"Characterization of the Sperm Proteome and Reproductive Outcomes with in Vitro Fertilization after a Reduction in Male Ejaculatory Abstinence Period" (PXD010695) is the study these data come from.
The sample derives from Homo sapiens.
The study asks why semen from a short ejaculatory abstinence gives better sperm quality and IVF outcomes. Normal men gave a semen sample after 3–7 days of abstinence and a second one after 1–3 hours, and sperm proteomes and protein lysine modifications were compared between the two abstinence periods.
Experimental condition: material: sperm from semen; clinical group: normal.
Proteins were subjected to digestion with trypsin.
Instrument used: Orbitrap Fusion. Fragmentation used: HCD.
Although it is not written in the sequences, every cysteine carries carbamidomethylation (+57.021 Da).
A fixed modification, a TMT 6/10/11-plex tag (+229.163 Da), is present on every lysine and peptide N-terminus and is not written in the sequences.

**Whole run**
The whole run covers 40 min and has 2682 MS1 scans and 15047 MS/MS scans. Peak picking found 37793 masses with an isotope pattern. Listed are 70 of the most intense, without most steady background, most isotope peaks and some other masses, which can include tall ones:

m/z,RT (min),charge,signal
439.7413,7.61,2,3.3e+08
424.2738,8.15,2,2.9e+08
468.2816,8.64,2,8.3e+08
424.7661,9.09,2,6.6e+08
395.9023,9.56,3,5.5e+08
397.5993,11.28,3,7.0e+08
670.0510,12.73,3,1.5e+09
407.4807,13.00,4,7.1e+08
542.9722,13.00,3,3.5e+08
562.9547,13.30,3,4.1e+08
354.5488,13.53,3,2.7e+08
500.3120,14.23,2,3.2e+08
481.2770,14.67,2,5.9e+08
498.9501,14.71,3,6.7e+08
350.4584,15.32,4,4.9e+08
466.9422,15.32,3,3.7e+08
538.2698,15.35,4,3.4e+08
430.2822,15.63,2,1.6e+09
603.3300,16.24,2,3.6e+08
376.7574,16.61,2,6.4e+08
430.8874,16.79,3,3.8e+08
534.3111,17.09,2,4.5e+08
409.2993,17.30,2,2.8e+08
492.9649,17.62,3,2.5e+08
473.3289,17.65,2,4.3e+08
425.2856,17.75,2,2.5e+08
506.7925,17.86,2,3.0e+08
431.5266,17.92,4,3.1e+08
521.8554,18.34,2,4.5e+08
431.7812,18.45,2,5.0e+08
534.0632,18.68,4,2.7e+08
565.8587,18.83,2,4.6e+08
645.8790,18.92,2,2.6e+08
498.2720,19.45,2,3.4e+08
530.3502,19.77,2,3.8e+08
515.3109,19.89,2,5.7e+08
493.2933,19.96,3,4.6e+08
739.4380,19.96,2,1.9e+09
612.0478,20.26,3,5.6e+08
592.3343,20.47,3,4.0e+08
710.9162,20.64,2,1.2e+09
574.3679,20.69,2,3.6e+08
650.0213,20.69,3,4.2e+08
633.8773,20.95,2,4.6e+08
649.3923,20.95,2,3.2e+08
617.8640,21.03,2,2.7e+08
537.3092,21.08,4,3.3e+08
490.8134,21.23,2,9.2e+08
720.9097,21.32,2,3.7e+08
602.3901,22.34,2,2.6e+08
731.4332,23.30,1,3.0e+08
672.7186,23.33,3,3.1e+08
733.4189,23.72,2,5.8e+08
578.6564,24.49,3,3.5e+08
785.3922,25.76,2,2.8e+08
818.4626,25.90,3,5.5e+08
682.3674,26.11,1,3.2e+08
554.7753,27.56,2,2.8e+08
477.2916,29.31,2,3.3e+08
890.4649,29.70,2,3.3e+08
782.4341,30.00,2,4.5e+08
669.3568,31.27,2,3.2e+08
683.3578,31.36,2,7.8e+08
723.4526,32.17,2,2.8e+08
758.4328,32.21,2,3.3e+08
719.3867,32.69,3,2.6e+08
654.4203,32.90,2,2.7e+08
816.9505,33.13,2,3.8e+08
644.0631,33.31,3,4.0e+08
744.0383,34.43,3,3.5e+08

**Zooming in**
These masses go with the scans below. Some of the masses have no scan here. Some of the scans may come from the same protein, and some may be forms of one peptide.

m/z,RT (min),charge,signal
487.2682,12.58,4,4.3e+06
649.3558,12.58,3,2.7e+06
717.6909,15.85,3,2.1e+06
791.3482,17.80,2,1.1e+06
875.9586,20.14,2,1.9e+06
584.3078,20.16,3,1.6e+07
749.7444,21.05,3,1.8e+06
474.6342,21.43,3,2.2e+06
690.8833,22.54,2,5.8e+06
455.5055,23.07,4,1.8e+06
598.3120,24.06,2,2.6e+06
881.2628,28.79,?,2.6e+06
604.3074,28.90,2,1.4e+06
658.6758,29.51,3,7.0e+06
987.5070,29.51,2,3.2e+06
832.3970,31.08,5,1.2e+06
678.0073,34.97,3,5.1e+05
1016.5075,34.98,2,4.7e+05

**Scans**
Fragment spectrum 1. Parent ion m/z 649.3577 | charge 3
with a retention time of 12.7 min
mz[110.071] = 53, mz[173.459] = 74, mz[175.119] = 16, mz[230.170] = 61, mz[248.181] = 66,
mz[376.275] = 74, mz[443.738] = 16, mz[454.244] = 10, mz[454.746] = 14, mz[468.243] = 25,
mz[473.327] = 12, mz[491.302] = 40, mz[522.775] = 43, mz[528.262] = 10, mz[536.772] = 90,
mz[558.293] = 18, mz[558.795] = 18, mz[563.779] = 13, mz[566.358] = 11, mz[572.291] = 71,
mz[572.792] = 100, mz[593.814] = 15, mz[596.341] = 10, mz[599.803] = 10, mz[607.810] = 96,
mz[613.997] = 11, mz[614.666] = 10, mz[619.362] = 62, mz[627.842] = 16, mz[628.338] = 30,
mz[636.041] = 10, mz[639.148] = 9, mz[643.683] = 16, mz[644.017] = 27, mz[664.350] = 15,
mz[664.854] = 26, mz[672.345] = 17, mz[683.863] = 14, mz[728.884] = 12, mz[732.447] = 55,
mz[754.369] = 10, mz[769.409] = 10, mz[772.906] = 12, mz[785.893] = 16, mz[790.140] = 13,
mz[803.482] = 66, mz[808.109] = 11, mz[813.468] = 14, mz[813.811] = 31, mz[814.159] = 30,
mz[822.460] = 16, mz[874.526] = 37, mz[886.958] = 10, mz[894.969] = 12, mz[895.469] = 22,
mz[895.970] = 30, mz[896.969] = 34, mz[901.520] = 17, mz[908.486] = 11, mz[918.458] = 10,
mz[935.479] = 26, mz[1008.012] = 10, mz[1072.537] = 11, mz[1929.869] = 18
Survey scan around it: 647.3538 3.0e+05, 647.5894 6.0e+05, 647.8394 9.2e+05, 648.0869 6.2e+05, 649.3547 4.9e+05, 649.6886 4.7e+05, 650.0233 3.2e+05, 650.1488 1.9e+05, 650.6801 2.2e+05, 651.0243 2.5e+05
Assigned peaks:
  110.07 imm. H
  230.17 tag ion
  376.28 y1+
  468.24 b5++
  491.30 y2+
  528.26 b6-NH3++
  536.77 b6++
  563.78 b7-NH3++
  572.29 b7++
  572.79 b7++ isotope
  607.81 b8++
  619.36 y3+
  643.68 precursor-NH3+++
  644.02 precursor-NH3+++ isotope
  664.35 b9++
  732.45 y4+
  785.89 b11++
  803.48 y5+
  874.53 y6+
  918.46 b5-NH3+
  935.48 b5+
  1072.54 b6+
ID: RYEQEHAAIQDK [99%]

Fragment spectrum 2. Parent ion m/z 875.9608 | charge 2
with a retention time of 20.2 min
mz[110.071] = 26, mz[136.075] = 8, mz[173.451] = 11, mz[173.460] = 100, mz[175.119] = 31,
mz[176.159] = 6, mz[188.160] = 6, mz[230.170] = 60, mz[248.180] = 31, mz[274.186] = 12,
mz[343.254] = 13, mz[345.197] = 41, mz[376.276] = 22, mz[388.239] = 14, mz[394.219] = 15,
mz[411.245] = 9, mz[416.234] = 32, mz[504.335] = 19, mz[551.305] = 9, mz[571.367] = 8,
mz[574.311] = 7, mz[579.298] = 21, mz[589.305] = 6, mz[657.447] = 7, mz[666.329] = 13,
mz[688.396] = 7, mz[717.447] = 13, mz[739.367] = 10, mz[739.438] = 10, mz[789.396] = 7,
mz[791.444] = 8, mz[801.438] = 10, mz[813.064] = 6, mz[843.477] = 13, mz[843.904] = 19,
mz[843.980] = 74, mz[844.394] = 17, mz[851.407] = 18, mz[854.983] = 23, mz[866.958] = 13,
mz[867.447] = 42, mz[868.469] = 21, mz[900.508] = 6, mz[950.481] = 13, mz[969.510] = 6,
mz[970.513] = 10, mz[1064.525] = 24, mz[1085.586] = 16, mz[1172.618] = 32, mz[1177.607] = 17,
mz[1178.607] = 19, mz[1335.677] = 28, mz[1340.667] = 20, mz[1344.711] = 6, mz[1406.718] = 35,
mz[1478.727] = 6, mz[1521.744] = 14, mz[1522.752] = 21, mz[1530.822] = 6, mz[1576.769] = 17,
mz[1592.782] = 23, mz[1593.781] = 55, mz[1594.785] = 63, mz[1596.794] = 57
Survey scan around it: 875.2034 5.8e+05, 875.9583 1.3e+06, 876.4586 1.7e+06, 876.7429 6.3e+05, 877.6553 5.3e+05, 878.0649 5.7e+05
Assigned peaks:
  110.07 imm. H
  136.08 imm. Y
  175.12 y1+
  230.17 tag ion
  274.19 y2+
  345.20 b1+
  388.24 a2+
  394.22 y3-NH3+
  411.25 y3+
  416.23 b2+
  551.31 a3+
  574.31 y4+
  579.30 b3+
  666.33 b4+
  739.37 b12++
  801.44 y6+
  851.41 b7+
  866.96 precursor-H2O++
  867.45 precursor-NH3++
  900.51 y7+
  950.48 b8+
  1064.53 b9+
  1085.59 y10+
  1172.62 y11+
  1177.61 b10+
  1178.61 b10+ isotope
  1335.68 y12+
  1340.67 b11+
  1406.72 y13+
ID: DAYSGGAVNLYHVR [99%]

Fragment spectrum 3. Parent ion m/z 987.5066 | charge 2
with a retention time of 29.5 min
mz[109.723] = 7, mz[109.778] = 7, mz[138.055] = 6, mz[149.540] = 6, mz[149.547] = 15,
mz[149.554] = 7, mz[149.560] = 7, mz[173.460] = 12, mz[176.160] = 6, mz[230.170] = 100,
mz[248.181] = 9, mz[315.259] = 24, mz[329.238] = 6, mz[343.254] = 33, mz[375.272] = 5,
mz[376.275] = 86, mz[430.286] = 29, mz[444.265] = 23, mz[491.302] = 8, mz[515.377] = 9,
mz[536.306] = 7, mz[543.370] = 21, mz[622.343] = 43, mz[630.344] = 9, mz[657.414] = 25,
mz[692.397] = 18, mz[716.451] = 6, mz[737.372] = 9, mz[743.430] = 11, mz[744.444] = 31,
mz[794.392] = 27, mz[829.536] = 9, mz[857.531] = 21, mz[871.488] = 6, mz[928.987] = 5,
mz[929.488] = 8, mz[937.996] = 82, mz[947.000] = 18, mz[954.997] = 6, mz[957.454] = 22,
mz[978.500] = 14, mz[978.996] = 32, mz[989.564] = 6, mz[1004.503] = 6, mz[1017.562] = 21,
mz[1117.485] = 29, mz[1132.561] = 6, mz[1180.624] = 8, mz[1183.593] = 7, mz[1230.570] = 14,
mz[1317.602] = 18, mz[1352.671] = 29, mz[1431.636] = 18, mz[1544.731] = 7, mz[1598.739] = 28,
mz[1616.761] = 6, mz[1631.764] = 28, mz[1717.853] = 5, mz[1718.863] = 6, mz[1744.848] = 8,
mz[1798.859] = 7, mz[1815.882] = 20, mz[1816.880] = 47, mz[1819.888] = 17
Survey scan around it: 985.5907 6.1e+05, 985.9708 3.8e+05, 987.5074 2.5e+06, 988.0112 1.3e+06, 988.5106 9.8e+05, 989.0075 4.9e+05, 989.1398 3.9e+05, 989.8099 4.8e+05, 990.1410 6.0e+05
Assigned peaks:
  230.17 tag ion
  315.26 a1+
  343.25 b1+
  376.28 y1+
  430.29 b2+
  491.30 y2+
  515.38 a3+
  543.37 b3+
  622.34 y3+
  657.41 b4+
  716.45 a5+
  737.37 y4+
  744.44 b5+
  794.39 y5+
  829.54 a6+
  857.53 b6+
  957.45 y6+
  978.50 precursor-H2O++
  979.00 precursor-NH3++
  989.56 a7+
  1017.56 b7+
  1117.49 y7+
  1180.62 b8+
  1230.57 y8+
  1317.60 y9+
  1352.67 b10+
  1431.64 y10+
  1544.73 y11+
  1598.74 b12+
  1631.76 y12+
ID: ISLNSLCYGDMDK [99%]

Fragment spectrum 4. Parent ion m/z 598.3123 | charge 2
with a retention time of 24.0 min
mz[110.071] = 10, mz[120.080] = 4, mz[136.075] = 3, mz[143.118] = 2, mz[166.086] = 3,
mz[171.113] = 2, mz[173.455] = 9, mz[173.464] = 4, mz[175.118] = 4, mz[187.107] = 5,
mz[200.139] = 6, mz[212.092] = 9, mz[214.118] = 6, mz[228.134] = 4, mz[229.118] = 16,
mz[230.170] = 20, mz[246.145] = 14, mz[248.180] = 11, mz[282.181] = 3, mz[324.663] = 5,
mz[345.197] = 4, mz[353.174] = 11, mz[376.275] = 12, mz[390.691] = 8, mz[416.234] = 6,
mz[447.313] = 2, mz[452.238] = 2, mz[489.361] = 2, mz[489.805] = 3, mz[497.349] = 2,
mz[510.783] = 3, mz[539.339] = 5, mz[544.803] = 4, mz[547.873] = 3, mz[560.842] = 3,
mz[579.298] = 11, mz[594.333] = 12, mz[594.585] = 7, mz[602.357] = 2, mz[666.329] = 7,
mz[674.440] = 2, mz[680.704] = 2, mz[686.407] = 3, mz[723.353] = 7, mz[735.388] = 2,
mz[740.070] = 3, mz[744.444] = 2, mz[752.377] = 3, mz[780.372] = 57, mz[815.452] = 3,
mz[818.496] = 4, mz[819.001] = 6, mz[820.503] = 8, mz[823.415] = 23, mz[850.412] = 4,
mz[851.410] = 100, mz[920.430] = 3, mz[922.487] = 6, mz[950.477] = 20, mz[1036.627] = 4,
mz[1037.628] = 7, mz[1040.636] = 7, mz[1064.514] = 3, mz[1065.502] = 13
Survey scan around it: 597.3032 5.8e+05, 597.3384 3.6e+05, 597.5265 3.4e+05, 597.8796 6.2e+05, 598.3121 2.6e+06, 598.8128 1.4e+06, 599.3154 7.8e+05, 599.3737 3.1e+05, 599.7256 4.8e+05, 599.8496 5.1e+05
Against scan 2, the neutral mass is about 555.30 Da lighter. Recurring here: scan 2's b1+, b2+, b3+, b4+, b7+, b8+ and b9+. Moved by the same mass: scan 2's y6+ to 246.15 (y2+ here).
Assigned peaks:
  136.08 imm. Y
  143.12 int(AV-CO)
  171.11 int(AV)
  214.12 int(VN)
  228.13 y2-H2O+
  229.12 y2-NH3+
  230.17 tag ion
  246.15 y2+
  345.20 b1+
  416.23 b2+
  579.30 b3+
  666.33 b4+
  723.35 b5+
  752.38 a6+
  780.37 b6+
  823.42 a7+
  851.41 b7+
  922.49 a8+
  950.48 b8+
  1064.51 b9+
ID: DAYSGGAVNL [99%]

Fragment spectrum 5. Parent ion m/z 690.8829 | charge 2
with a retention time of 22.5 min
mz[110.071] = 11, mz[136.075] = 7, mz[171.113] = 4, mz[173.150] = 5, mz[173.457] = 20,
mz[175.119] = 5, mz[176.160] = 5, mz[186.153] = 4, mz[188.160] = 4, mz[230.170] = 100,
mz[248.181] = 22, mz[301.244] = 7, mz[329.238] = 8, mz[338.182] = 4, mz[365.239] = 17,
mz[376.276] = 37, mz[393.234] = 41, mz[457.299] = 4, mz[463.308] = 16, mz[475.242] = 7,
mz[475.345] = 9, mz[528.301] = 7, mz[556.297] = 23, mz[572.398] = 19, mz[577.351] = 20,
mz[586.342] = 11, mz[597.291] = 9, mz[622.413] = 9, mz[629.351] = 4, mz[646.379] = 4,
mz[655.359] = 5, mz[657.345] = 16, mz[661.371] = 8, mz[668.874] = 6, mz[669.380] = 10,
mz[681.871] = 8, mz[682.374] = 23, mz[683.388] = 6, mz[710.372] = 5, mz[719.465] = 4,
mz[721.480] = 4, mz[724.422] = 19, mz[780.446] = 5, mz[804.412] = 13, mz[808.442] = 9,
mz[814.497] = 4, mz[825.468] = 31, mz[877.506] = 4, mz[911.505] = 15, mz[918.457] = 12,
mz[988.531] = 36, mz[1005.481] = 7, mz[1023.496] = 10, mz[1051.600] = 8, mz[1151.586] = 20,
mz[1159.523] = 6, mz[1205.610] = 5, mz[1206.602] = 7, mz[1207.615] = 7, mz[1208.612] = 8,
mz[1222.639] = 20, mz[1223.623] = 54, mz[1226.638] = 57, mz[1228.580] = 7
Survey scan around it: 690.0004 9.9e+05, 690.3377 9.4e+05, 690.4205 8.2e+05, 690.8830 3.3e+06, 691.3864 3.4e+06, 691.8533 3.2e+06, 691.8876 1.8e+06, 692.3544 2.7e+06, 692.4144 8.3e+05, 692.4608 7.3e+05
Assigned peaks:
  136.08 imm. Y
  230.17 tag ion
  365.24 a1+
  376.28 y1+
  393.23 b1+
  463.31 y2+
  528.30 a2+
  556.30 b2+
  577.35 y3+
  629.35 a3+
  657.35 b3+
  681.87 precursor-H2O++
  682.37 precursor-NH3++
  724.42 y4+
  804.41 b4+
  808.44 y5-NH3+
  825.47 y5+
  918.46 b5+
  988.53 y6+
  1005.48 b6+
ID: YYTFNSK [99%]

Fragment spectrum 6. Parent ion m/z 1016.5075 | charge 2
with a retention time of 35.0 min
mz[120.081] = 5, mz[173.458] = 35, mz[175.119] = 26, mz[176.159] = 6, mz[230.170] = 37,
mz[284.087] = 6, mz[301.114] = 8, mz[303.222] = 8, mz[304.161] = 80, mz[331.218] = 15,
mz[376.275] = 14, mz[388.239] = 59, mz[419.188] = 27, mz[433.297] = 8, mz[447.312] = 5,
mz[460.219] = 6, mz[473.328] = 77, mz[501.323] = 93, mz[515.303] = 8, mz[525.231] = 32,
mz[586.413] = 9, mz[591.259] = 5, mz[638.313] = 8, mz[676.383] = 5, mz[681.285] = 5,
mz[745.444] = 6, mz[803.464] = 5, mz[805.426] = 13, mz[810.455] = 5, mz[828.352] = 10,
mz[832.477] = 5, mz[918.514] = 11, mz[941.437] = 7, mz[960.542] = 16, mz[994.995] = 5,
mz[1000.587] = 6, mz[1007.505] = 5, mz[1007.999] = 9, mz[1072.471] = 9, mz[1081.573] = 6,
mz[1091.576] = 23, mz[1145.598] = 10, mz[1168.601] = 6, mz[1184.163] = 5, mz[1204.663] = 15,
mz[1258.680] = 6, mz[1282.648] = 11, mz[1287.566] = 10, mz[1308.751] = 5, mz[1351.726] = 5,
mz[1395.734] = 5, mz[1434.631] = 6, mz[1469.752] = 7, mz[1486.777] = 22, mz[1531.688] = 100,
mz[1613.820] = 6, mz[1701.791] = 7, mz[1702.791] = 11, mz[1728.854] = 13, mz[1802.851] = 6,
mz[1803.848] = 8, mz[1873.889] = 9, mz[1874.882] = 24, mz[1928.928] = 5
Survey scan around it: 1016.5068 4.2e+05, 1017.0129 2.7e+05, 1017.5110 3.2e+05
Assigned peaks:
  120.08 imm. F
  175.12 y1+
  230.17 tag ion
  303.22 a1+
  304.16 y2+
  331.22 b1+
  388.24 b2+
  419.19 y3+
  460.22 int(PFSQ)
  473.33 a3+
  501.32 b3+
  591.26 int(PFSQM)
  681.29 y5+
  745.44 b5+
  828.35 y6+
  832.48 b6+
  941.44 y7+
  960.54 b7+
  1007.51 precursor-H2O++
  1008.00 precursor-NH3++
  1072.47 y8+
  1091.58 b8+
  1204.66 b9+
  1287.57 y10+
  1351.73 b10+
  1434.63 y11+
  1531.69 y12+
  1613.82 b12+
  1701.79 y14+
  1702.79 y14+ isotope
  1728.85 b13+
ID: TGIPFSQMIFFDDER [99%]

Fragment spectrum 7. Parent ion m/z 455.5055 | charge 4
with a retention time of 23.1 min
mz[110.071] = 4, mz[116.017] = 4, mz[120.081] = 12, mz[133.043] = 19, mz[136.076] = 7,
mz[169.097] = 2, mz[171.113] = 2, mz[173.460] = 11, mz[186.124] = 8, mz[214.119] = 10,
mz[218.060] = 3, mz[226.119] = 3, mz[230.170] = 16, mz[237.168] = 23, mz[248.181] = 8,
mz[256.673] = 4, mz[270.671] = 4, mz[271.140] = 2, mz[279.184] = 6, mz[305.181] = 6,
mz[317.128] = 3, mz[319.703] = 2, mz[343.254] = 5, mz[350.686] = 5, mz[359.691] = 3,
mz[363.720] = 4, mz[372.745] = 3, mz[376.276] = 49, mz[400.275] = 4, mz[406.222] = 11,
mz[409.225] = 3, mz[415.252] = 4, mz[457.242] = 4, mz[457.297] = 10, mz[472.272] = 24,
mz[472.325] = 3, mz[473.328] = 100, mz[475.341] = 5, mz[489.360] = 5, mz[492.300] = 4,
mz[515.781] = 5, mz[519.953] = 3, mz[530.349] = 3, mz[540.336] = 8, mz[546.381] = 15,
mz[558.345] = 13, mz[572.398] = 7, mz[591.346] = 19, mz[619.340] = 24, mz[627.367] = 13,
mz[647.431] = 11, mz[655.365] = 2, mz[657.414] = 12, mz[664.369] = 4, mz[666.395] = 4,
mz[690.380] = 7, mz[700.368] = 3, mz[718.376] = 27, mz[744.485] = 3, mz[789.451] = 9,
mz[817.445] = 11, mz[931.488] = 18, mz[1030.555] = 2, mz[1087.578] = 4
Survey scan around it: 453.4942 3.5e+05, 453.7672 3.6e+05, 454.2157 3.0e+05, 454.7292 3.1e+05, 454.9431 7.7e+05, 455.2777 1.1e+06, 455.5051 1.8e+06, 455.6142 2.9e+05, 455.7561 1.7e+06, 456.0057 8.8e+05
Assigned peaks:
  133.04 imm. C(cam)
  186.12 int(VN-CO)
  214.12 int(VN)
  218.06 int(GC)
  230.17 tag ion
  237.17 y2++
  271.14 int(NVG)
  317.13 int(VGC)
  343.25 b1+
  376.28 y1+
  400.28 b2+
  457.30 b3+
  473.33 y2+
  530.35 a4+
  540.34 b4-H2O+
  558.35 b4+
  572.40 y3+
  690.38 a5+
  700.37 b5-H2O+
  718.38 b5+
  789.45 y5+
  817.45 b6+
  931.49 b7+
  1030.56 b8+
  1087.58 b9+
ID: LGGTCVNVGCVPK [99%]

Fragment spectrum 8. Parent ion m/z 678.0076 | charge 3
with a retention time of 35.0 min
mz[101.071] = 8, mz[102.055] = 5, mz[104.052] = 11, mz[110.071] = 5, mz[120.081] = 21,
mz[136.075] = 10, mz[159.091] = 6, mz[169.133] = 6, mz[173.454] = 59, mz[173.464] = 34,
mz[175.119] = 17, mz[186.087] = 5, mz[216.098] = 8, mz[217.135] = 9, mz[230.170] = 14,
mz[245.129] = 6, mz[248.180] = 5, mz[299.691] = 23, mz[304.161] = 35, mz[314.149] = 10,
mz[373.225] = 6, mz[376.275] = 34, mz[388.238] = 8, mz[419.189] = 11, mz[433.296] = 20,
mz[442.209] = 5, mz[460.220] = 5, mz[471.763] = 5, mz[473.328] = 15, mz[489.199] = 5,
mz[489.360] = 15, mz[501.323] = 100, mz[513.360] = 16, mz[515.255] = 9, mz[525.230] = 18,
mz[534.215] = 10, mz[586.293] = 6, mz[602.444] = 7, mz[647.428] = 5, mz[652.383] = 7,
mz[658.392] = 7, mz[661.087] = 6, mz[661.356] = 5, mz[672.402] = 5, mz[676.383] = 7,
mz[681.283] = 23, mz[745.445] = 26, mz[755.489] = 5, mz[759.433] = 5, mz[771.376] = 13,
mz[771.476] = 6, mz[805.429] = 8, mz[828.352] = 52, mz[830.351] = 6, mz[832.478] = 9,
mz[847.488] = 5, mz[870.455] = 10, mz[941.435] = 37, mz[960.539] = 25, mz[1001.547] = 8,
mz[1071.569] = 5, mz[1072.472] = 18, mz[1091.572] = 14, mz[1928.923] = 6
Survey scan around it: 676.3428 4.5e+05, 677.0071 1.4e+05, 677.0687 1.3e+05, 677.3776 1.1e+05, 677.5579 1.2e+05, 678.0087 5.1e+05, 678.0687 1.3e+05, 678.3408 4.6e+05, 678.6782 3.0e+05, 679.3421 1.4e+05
The same neutral mass as scan 6, in a different charge state and at about the same time. Shared peaks include scan 6's b8+, y1+, y2+, y3+, y5+, y6+, y7+ and y8+.
Assigned peaks:
  101.07 imm. Q
  102.06 imm. E
  104.05 imm. M
  120.08 imm. F
  175.12 y1+
  216.10 int(SQ)
  217.14 int(PF-CO)
  230.17 tag ion
  245.13 int(PF)
  304.16 y2+
  388.24 b2+
  419.19 y3+
  460.22 int(PFSQ)
  473.33 a3+
  501.32 b3+
  534.22 y4+
  681.28 y5+
  745.45 b5+
  828.35 y6+
  832.48 b6+
  941.44 y7+
  960.54 b7+
  1072.47 y8+
  1091.57 b8+
ID: TGIPFSQMIFFDDER [99%]

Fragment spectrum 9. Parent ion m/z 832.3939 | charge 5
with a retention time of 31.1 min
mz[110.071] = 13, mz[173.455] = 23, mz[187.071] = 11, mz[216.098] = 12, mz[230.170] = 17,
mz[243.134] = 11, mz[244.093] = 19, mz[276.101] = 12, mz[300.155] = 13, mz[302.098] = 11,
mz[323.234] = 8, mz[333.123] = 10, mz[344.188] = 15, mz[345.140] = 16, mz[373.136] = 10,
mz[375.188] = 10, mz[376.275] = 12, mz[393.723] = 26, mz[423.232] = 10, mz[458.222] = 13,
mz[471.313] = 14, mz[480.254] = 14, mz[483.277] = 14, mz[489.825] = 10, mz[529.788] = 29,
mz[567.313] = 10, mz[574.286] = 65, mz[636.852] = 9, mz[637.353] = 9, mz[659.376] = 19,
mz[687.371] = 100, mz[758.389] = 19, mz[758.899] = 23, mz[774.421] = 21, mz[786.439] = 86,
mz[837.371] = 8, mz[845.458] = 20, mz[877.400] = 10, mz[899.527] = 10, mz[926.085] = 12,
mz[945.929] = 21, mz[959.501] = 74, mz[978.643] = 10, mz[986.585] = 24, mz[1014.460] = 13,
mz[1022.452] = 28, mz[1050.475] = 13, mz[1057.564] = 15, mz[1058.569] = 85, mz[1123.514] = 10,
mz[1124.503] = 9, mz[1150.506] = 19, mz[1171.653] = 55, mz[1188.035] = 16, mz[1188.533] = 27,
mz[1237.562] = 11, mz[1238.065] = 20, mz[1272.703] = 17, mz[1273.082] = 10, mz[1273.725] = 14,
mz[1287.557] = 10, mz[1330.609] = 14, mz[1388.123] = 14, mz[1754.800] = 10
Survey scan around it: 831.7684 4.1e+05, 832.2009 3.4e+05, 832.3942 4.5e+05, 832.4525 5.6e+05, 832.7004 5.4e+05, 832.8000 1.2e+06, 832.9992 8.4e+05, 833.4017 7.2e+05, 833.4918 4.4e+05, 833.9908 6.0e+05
Assigned peaks:
  110.07 imm. H
  230.17 tag ion
  300.16 int(LAD)
  302.10 int(DAD)
  373.14 int(ADAD)
  574.29 b3+
  659.38 a4+
  687.37 b4+
  786.44 b5+
  837.37 y7+
  877.40 y15++
  899.53 b6+
  945.93 y16++
  1014.46 y17++
  1022.45 y9+
  1123.51 y19++
  1150.51 y10+
  1188.04 y20++
  1188.53 y20++ isotope
  1237.56 y21++
  1238.07 y21++ isotope
  1273.08 y22++
ID: SPCIVLADADLDNAVEFAHHGVFYHQGQCCIAASR [90%]

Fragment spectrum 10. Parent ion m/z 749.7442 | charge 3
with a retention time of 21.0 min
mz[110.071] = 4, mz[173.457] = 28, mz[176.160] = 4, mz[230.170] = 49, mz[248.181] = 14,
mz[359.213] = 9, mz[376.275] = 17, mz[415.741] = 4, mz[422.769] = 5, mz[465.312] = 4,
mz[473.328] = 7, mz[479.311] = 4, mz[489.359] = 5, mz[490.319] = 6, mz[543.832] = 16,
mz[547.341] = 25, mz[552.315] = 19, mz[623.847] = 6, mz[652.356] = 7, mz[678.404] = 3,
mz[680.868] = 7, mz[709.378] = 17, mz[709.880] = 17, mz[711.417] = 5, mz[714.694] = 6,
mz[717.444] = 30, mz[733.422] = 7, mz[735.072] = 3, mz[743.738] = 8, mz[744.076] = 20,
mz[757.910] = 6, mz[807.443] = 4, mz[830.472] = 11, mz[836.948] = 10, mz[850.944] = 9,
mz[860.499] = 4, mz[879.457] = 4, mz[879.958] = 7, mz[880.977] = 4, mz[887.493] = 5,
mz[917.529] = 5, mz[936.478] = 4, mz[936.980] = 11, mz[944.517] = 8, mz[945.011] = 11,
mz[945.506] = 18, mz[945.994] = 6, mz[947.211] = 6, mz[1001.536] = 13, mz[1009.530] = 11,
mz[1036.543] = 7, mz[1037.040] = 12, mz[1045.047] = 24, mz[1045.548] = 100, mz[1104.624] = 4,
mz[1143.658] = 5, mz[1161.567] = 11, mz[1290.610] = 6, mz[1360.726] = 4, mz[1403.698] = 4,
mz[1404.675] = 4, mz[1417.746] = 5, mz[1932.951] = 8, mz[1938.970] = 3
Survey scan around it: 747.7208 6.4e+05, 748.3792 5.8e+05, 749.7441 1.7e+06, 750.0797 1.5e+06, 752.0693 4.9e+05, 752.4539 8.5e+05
Assigned peaks:
  230.17 tag ion
  359.21 b1+
  376.28 y1+
  415.74 y5++
  422.77 b4++
  479.31 b5++
  490.32 y2+
  543.83 b6++
  547.34 y3+
  623.85 b7++
  652.36 b8++
  680.87 b9++
  709.38 b10++
  709.88 b10++ isotope
  733.42 y4+
  743.74 precursor-H2O+++
  744.08 precursor-H2O+++ isotope
  757.91 b11++
  830.47 y5+
  850.94 b12++
  879.46 b13++
  879.96 b13++ isotope
  880.98 y12++
  887.49 y6+
  936.48 b14++
  944.52 y7+
  945.01 y14++
  945.51 y14++ isotope
  1001.54 y8+
  1161.57 y9+
  1290.61 y10+
  1360.73 b9+
  1403.70 y11+
  1417.75 b10+
ID: EGAKLECGGGPWGNK [99%]

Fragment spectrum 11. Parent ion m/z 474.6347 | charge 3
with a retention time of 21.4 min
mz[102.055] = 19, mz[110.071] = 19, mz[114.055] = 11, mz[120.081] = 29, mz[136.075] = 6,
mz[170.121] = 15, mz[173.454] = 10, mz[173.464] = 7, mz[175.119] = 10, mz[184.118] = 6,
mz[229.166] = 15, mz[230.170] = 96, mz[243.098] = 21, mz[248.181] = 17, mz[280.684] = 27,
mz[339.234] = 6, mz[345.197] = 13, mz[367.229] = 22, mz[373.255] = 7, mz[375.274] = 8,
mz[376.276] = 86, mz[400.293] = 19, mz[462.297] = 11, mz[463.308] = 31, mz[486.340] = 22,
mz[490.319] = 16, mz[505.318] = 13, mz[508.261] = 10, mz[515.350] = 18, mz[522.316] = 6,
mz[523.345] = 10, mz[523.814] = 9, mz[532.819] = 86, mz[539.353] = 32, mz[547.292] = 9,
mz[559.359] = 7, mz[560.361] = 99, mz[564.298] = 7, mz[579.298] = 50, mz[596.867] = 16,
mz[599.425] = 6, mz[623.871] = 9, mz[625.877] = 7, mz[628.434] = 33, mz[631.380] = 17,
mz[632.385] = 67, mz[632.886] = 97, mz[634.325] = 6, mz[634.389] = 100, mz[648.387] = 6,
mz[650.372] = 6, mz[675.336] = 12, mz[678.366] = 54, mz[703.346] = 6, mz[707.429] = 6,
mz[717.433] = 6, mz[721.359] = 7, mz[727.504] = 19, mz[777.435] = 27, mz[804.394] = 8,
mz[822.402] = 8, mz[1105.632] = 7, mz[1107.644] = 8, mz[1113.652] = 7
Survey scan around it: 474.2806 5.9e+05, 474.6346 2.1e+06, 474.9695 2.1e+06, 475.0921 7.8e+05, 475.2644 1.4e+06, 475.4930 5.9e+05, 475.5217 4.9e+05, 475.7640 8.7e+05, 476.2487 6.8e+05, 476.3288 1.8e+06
Assigned peaks:
  136.08 imm. Y
  230.17 tag ion
  345.20 b1+
  376.28 y1+
  508.26 b2+
  515.35 y2-NH3+
  523.81 b7++
  539.35 y7++
  579.30 b3+
  628.43 y3-NH3+
  650.37 a4+
  678.37 b4+
  727.50 y4-NH3+
  777.44 b5+
ID: DYAVVLRK [99%]

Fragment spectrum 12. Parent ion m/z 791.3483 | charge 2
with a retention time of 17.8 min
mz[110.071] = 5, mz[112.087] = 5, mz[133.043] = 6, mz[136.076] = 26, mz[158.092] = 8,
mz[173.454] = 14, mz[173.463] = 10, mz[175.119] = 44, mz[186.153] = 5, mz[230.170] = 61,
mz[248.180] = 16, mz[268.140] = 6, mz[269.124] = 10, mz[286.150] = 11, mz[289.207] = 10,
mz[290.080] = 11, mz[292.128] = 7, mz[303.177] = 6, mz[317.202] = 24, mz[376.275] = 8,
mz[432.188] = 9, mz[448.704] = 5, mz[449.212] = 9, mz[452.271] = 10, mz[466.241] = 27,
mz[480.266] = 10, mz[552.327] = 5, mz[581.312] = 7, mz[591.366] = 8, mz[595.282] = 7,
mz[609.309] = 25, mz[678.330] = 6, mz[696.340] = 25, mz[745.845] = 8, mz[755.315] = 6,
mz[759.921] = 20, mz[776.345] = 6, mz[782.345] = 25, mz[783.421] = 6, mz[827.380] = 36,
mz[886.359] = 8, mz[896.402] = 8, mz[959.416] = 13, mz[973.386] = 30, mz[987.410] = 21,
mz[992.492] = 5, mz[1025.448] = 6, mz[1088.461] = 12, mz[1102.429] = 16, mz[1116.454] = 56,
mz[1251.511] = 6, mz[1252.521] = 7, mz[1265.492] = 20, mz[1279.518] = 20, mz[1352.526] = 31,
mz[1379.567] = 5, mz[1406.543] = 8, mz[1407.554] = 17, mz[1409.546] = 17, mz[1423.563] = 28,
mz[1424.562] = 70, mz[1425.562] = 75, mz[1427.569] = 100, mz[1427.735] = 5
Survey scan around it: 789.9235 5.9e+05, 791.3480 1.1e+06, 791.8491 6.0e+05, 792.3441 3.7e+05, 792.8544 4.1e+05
Assigned peaks:
  112.09 imm. R-NH3
  133.04 imm. C(cam)
  136.08 imm. Y
  158.09 y1-NH3+
  175.12 y1+
  230.17 tag ion
  286.15 y2-NH3+
  289.21 a1+
  290.08 int(CE)
  292.13 int(YQ)
  303.18 y2+
  317.20 b1+
  449.21 y3-NH3+
  452.27 a2+
  466.24 y3+
  480.27 b2+
  581.31 a3+
  595.28 y4+
  609.31 b3+
  678.33 b4-H2O+
  696.34 b4+
  755.32 y5+
  782.35 precursor-H2O++
  827.38 b5+
  886.36 y6+
  959.42 a6+
  973.39 y7+
  987.41 b6+
  1088.46 a7+
  1102.43 y8+
  1116.45 b7+
  1265.49 y9+
  1279.52 b8+
ID: SYESMCEYQR [99%]

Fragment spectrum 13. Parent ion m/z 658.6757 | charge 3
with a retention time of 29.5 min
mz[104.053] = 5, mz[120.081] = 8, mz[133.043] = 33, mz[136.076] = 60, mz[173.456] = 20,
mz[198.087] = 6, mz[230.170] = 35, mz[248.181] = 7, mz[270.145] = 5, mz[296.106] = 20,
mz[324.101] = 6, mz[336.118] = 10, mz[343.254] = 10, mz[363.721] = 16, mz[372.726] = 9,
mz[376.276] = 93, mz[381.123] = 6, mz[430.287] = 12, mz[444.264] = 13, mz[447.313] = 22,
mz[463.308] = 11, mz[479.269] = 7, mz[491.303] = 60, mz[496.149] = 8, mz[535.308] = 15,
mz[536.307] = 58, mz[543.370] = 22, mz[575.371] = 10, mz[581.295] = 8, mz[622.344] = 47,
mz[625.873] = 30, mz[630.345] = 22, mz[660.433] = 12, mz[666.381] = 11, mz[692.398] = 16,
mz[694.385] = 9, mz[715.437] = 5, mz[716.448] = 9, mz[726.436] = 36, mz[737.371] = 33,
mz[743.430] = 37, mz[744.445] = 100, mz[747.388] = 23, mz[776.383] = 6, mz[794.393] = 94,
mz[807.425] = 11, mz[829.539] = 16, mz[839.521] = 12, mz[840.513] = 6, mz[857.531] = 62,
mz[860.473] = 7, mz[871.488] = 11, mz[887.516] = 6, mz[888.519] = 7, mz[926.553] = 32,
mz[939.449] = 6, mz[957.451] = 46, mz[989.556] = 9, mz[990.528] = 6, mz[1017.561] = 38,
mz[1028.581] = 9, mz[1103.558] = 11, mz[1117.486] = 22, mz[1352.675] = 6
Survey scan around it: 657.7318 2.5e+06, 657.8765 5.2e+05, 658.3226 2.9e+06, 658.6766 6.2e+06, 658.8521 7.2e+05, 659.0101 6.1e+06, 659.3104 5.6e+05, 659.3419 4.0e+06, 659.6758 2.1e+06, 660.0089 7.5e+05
Same neutral mass as scan 3, at another charge and at about the same time. Shared peaks include scan 3's b10+, y1+, y2+, y3+, y4+, y5+, y6+ and y7+.
Assigned peaks:
  104.05 imm. M
  133.04 imm. C(cam)
  136.08 imm. Y
  230.17 tag ion
  296.11 int(CY-CO)
  324.10 int(CY)
  336.12 int(YGD)
  343.25 b1+
  376.28 y1+
  381.12 int(CYG)
  430.29 b2+
  491.30 y2+
  496.15 int(CYGD)
  543.37 b3+
  622.34 y3+
  716.45 a5+
  726.44 b5-H2O+
  737.37 y4+
  744.45 b5+
  776.38 y5-H2O+
  794.39 y5+
  829.54 a6+
  839.52 b6-H2O+
  857.53 b6+
  939.45 y6-H2O+
  957.45 y6+
  1017.56 b7+
  1117.49 y7+
  1352.68 b10+
ID: ISLNSLCYGDMDK [99%]

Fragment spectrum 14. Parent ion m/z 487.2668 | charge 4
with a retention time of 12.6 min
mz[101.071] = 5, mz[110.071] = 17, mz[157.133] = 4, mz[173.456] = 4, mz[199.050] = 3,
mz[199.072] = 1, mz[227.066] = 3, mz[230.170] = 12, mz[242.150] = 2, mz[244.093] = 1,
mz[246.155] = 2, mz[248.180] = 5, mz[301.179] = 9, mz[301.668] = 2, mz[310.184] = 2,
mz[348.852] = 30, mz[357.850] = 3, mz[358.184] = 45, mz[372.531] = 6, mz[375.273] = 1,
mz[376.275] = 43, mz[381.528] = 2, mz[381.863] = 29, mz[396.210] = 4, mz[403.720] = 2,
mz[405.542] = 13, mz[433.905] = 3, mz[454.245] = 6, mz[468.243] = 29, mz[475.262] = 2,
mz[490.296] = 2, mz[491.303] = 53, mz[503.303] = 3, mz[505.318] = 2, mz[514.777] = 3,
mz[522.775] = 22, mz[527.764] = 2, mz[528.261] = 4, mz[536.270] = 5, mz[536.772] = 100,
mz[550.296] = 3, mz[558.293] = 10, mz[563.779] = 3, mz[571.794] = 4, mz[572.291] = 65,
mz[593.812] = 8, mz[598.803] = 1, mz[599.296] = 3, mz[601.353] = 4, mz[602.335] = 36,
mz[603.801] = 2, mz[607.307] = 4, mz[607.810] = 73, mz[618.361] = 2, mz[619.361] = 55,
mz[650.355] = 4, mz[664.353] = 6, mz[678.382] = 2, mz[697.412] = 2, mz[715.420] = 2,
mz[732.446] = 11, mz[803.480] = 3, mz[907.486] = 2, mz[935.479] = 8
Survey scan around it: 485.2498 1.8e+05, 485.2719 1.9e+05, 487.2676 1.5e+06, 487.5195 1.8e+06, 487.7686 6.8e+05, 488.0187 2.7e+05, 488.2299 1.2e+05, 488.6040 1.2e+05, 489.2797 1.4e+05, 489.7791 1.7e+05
The same neutral mass as scan 1, at another charge and at about the same time. The peaks in common include that scan's b7++, b8++, b9++, y1+, y2+, y3+, y4+ and y5+.
Assigned peaks:
  101.07 imm. Q
  110.07 imm. H
  230.17 tag ion
  242.15 int(IQ)
  244.09 int(QD)
  246.16 y2++
  301.18 y3-H2O++
  301.67 y3-NH3++
  310.18 y3++
  358.18 b6+++
  376.28 y1+
  381.86 b7+++
  403.72 b4++
  405.54 b8+++
  468.24 b5++
  491.30 y2+
  527.76 b6-H2O++
  528.26 b6-NH3++
  536.77 b6++
  563.78 b7-NH3++
  572.29 b7++
  598.80 b8-H2O++
  599.30 b8-NH3++
  601.35 y3-H2O+
  602.34 y3-NH3+
  607.81 b8++
  619.36 y3+
  664.35 b9++
  678.38 b3+
  715.42 y4-NH3+
  732.45 y4+
  803.48 y5+
  907.49 a5+
  935.48 b5+
ID: RYEQEHAAIQDK [99%]

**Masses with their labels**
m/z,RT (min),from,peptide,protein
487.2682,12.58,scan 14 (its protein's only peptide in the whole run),RYEQEHAAIQDK,CHCHD6 (rests on one peptide)
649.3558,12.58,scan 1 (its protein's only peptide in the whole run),RYEQEHAAIQDK,CHCHD6 (rests on one peptide)
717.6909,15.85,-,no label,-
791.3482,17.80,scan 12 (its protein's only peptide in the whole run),SYESMCEYQR,SMOC1 (rests on one peptide)
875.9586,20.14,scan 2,DAYSGGAVNLYHVR,PSMB5
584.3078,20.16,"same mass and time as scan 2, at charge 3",DAYSGGAVNLYHVR,PSMB5
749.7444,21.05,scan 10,EGAKLECGGGPWGNK,ALDH1A1
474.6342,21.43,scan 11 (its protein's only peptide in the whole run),DYAVVLRK,FOLH1 (or a close relative) (rests on one peptide)
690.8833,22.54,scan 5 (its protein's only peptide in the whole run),YYTFNSK,CFAP206 (rests on one peptide)
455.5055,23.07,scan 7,LGGTCVNVGCVPK,GSR
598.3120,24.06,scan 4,DAYSGGAVNL,PSMB5
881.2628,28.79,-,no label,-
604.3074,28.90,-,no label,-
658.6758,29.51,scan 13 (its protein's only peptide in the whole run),ISLNSLCYGDMDK,CPNE3 (rests on one peptide)
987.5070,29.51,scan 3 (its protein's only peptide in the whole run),ISLNSLCYGDMDK,CPNE3 (rests on one peptide)
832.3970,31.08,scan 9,SPCIVLADADLDNAVEFAHHGVFYHQGQCCIAASR,ALDH1A1
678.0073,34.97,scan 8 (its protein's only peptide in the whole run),TGIPFSQMIFFDDER,MDP1 (rests on one peptide)
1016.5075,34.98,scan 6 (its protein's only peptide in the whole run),TGIPFSQMIFFDDER,MDP1 (rests on one peptide)

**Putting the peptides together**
- Scans 2 and 4: 2 peptides of Proteasome subunit beta type-5 (PSMB5, P28074). These scans cover residues 226-239 of its 263 residues.
- Scans 9 and 10: 2 peptides of Aldehyde dehydrogenase 1A1 (ALDH1A1, P00352). These scans cover residues 274-308 and 364-378 of its 501 residues.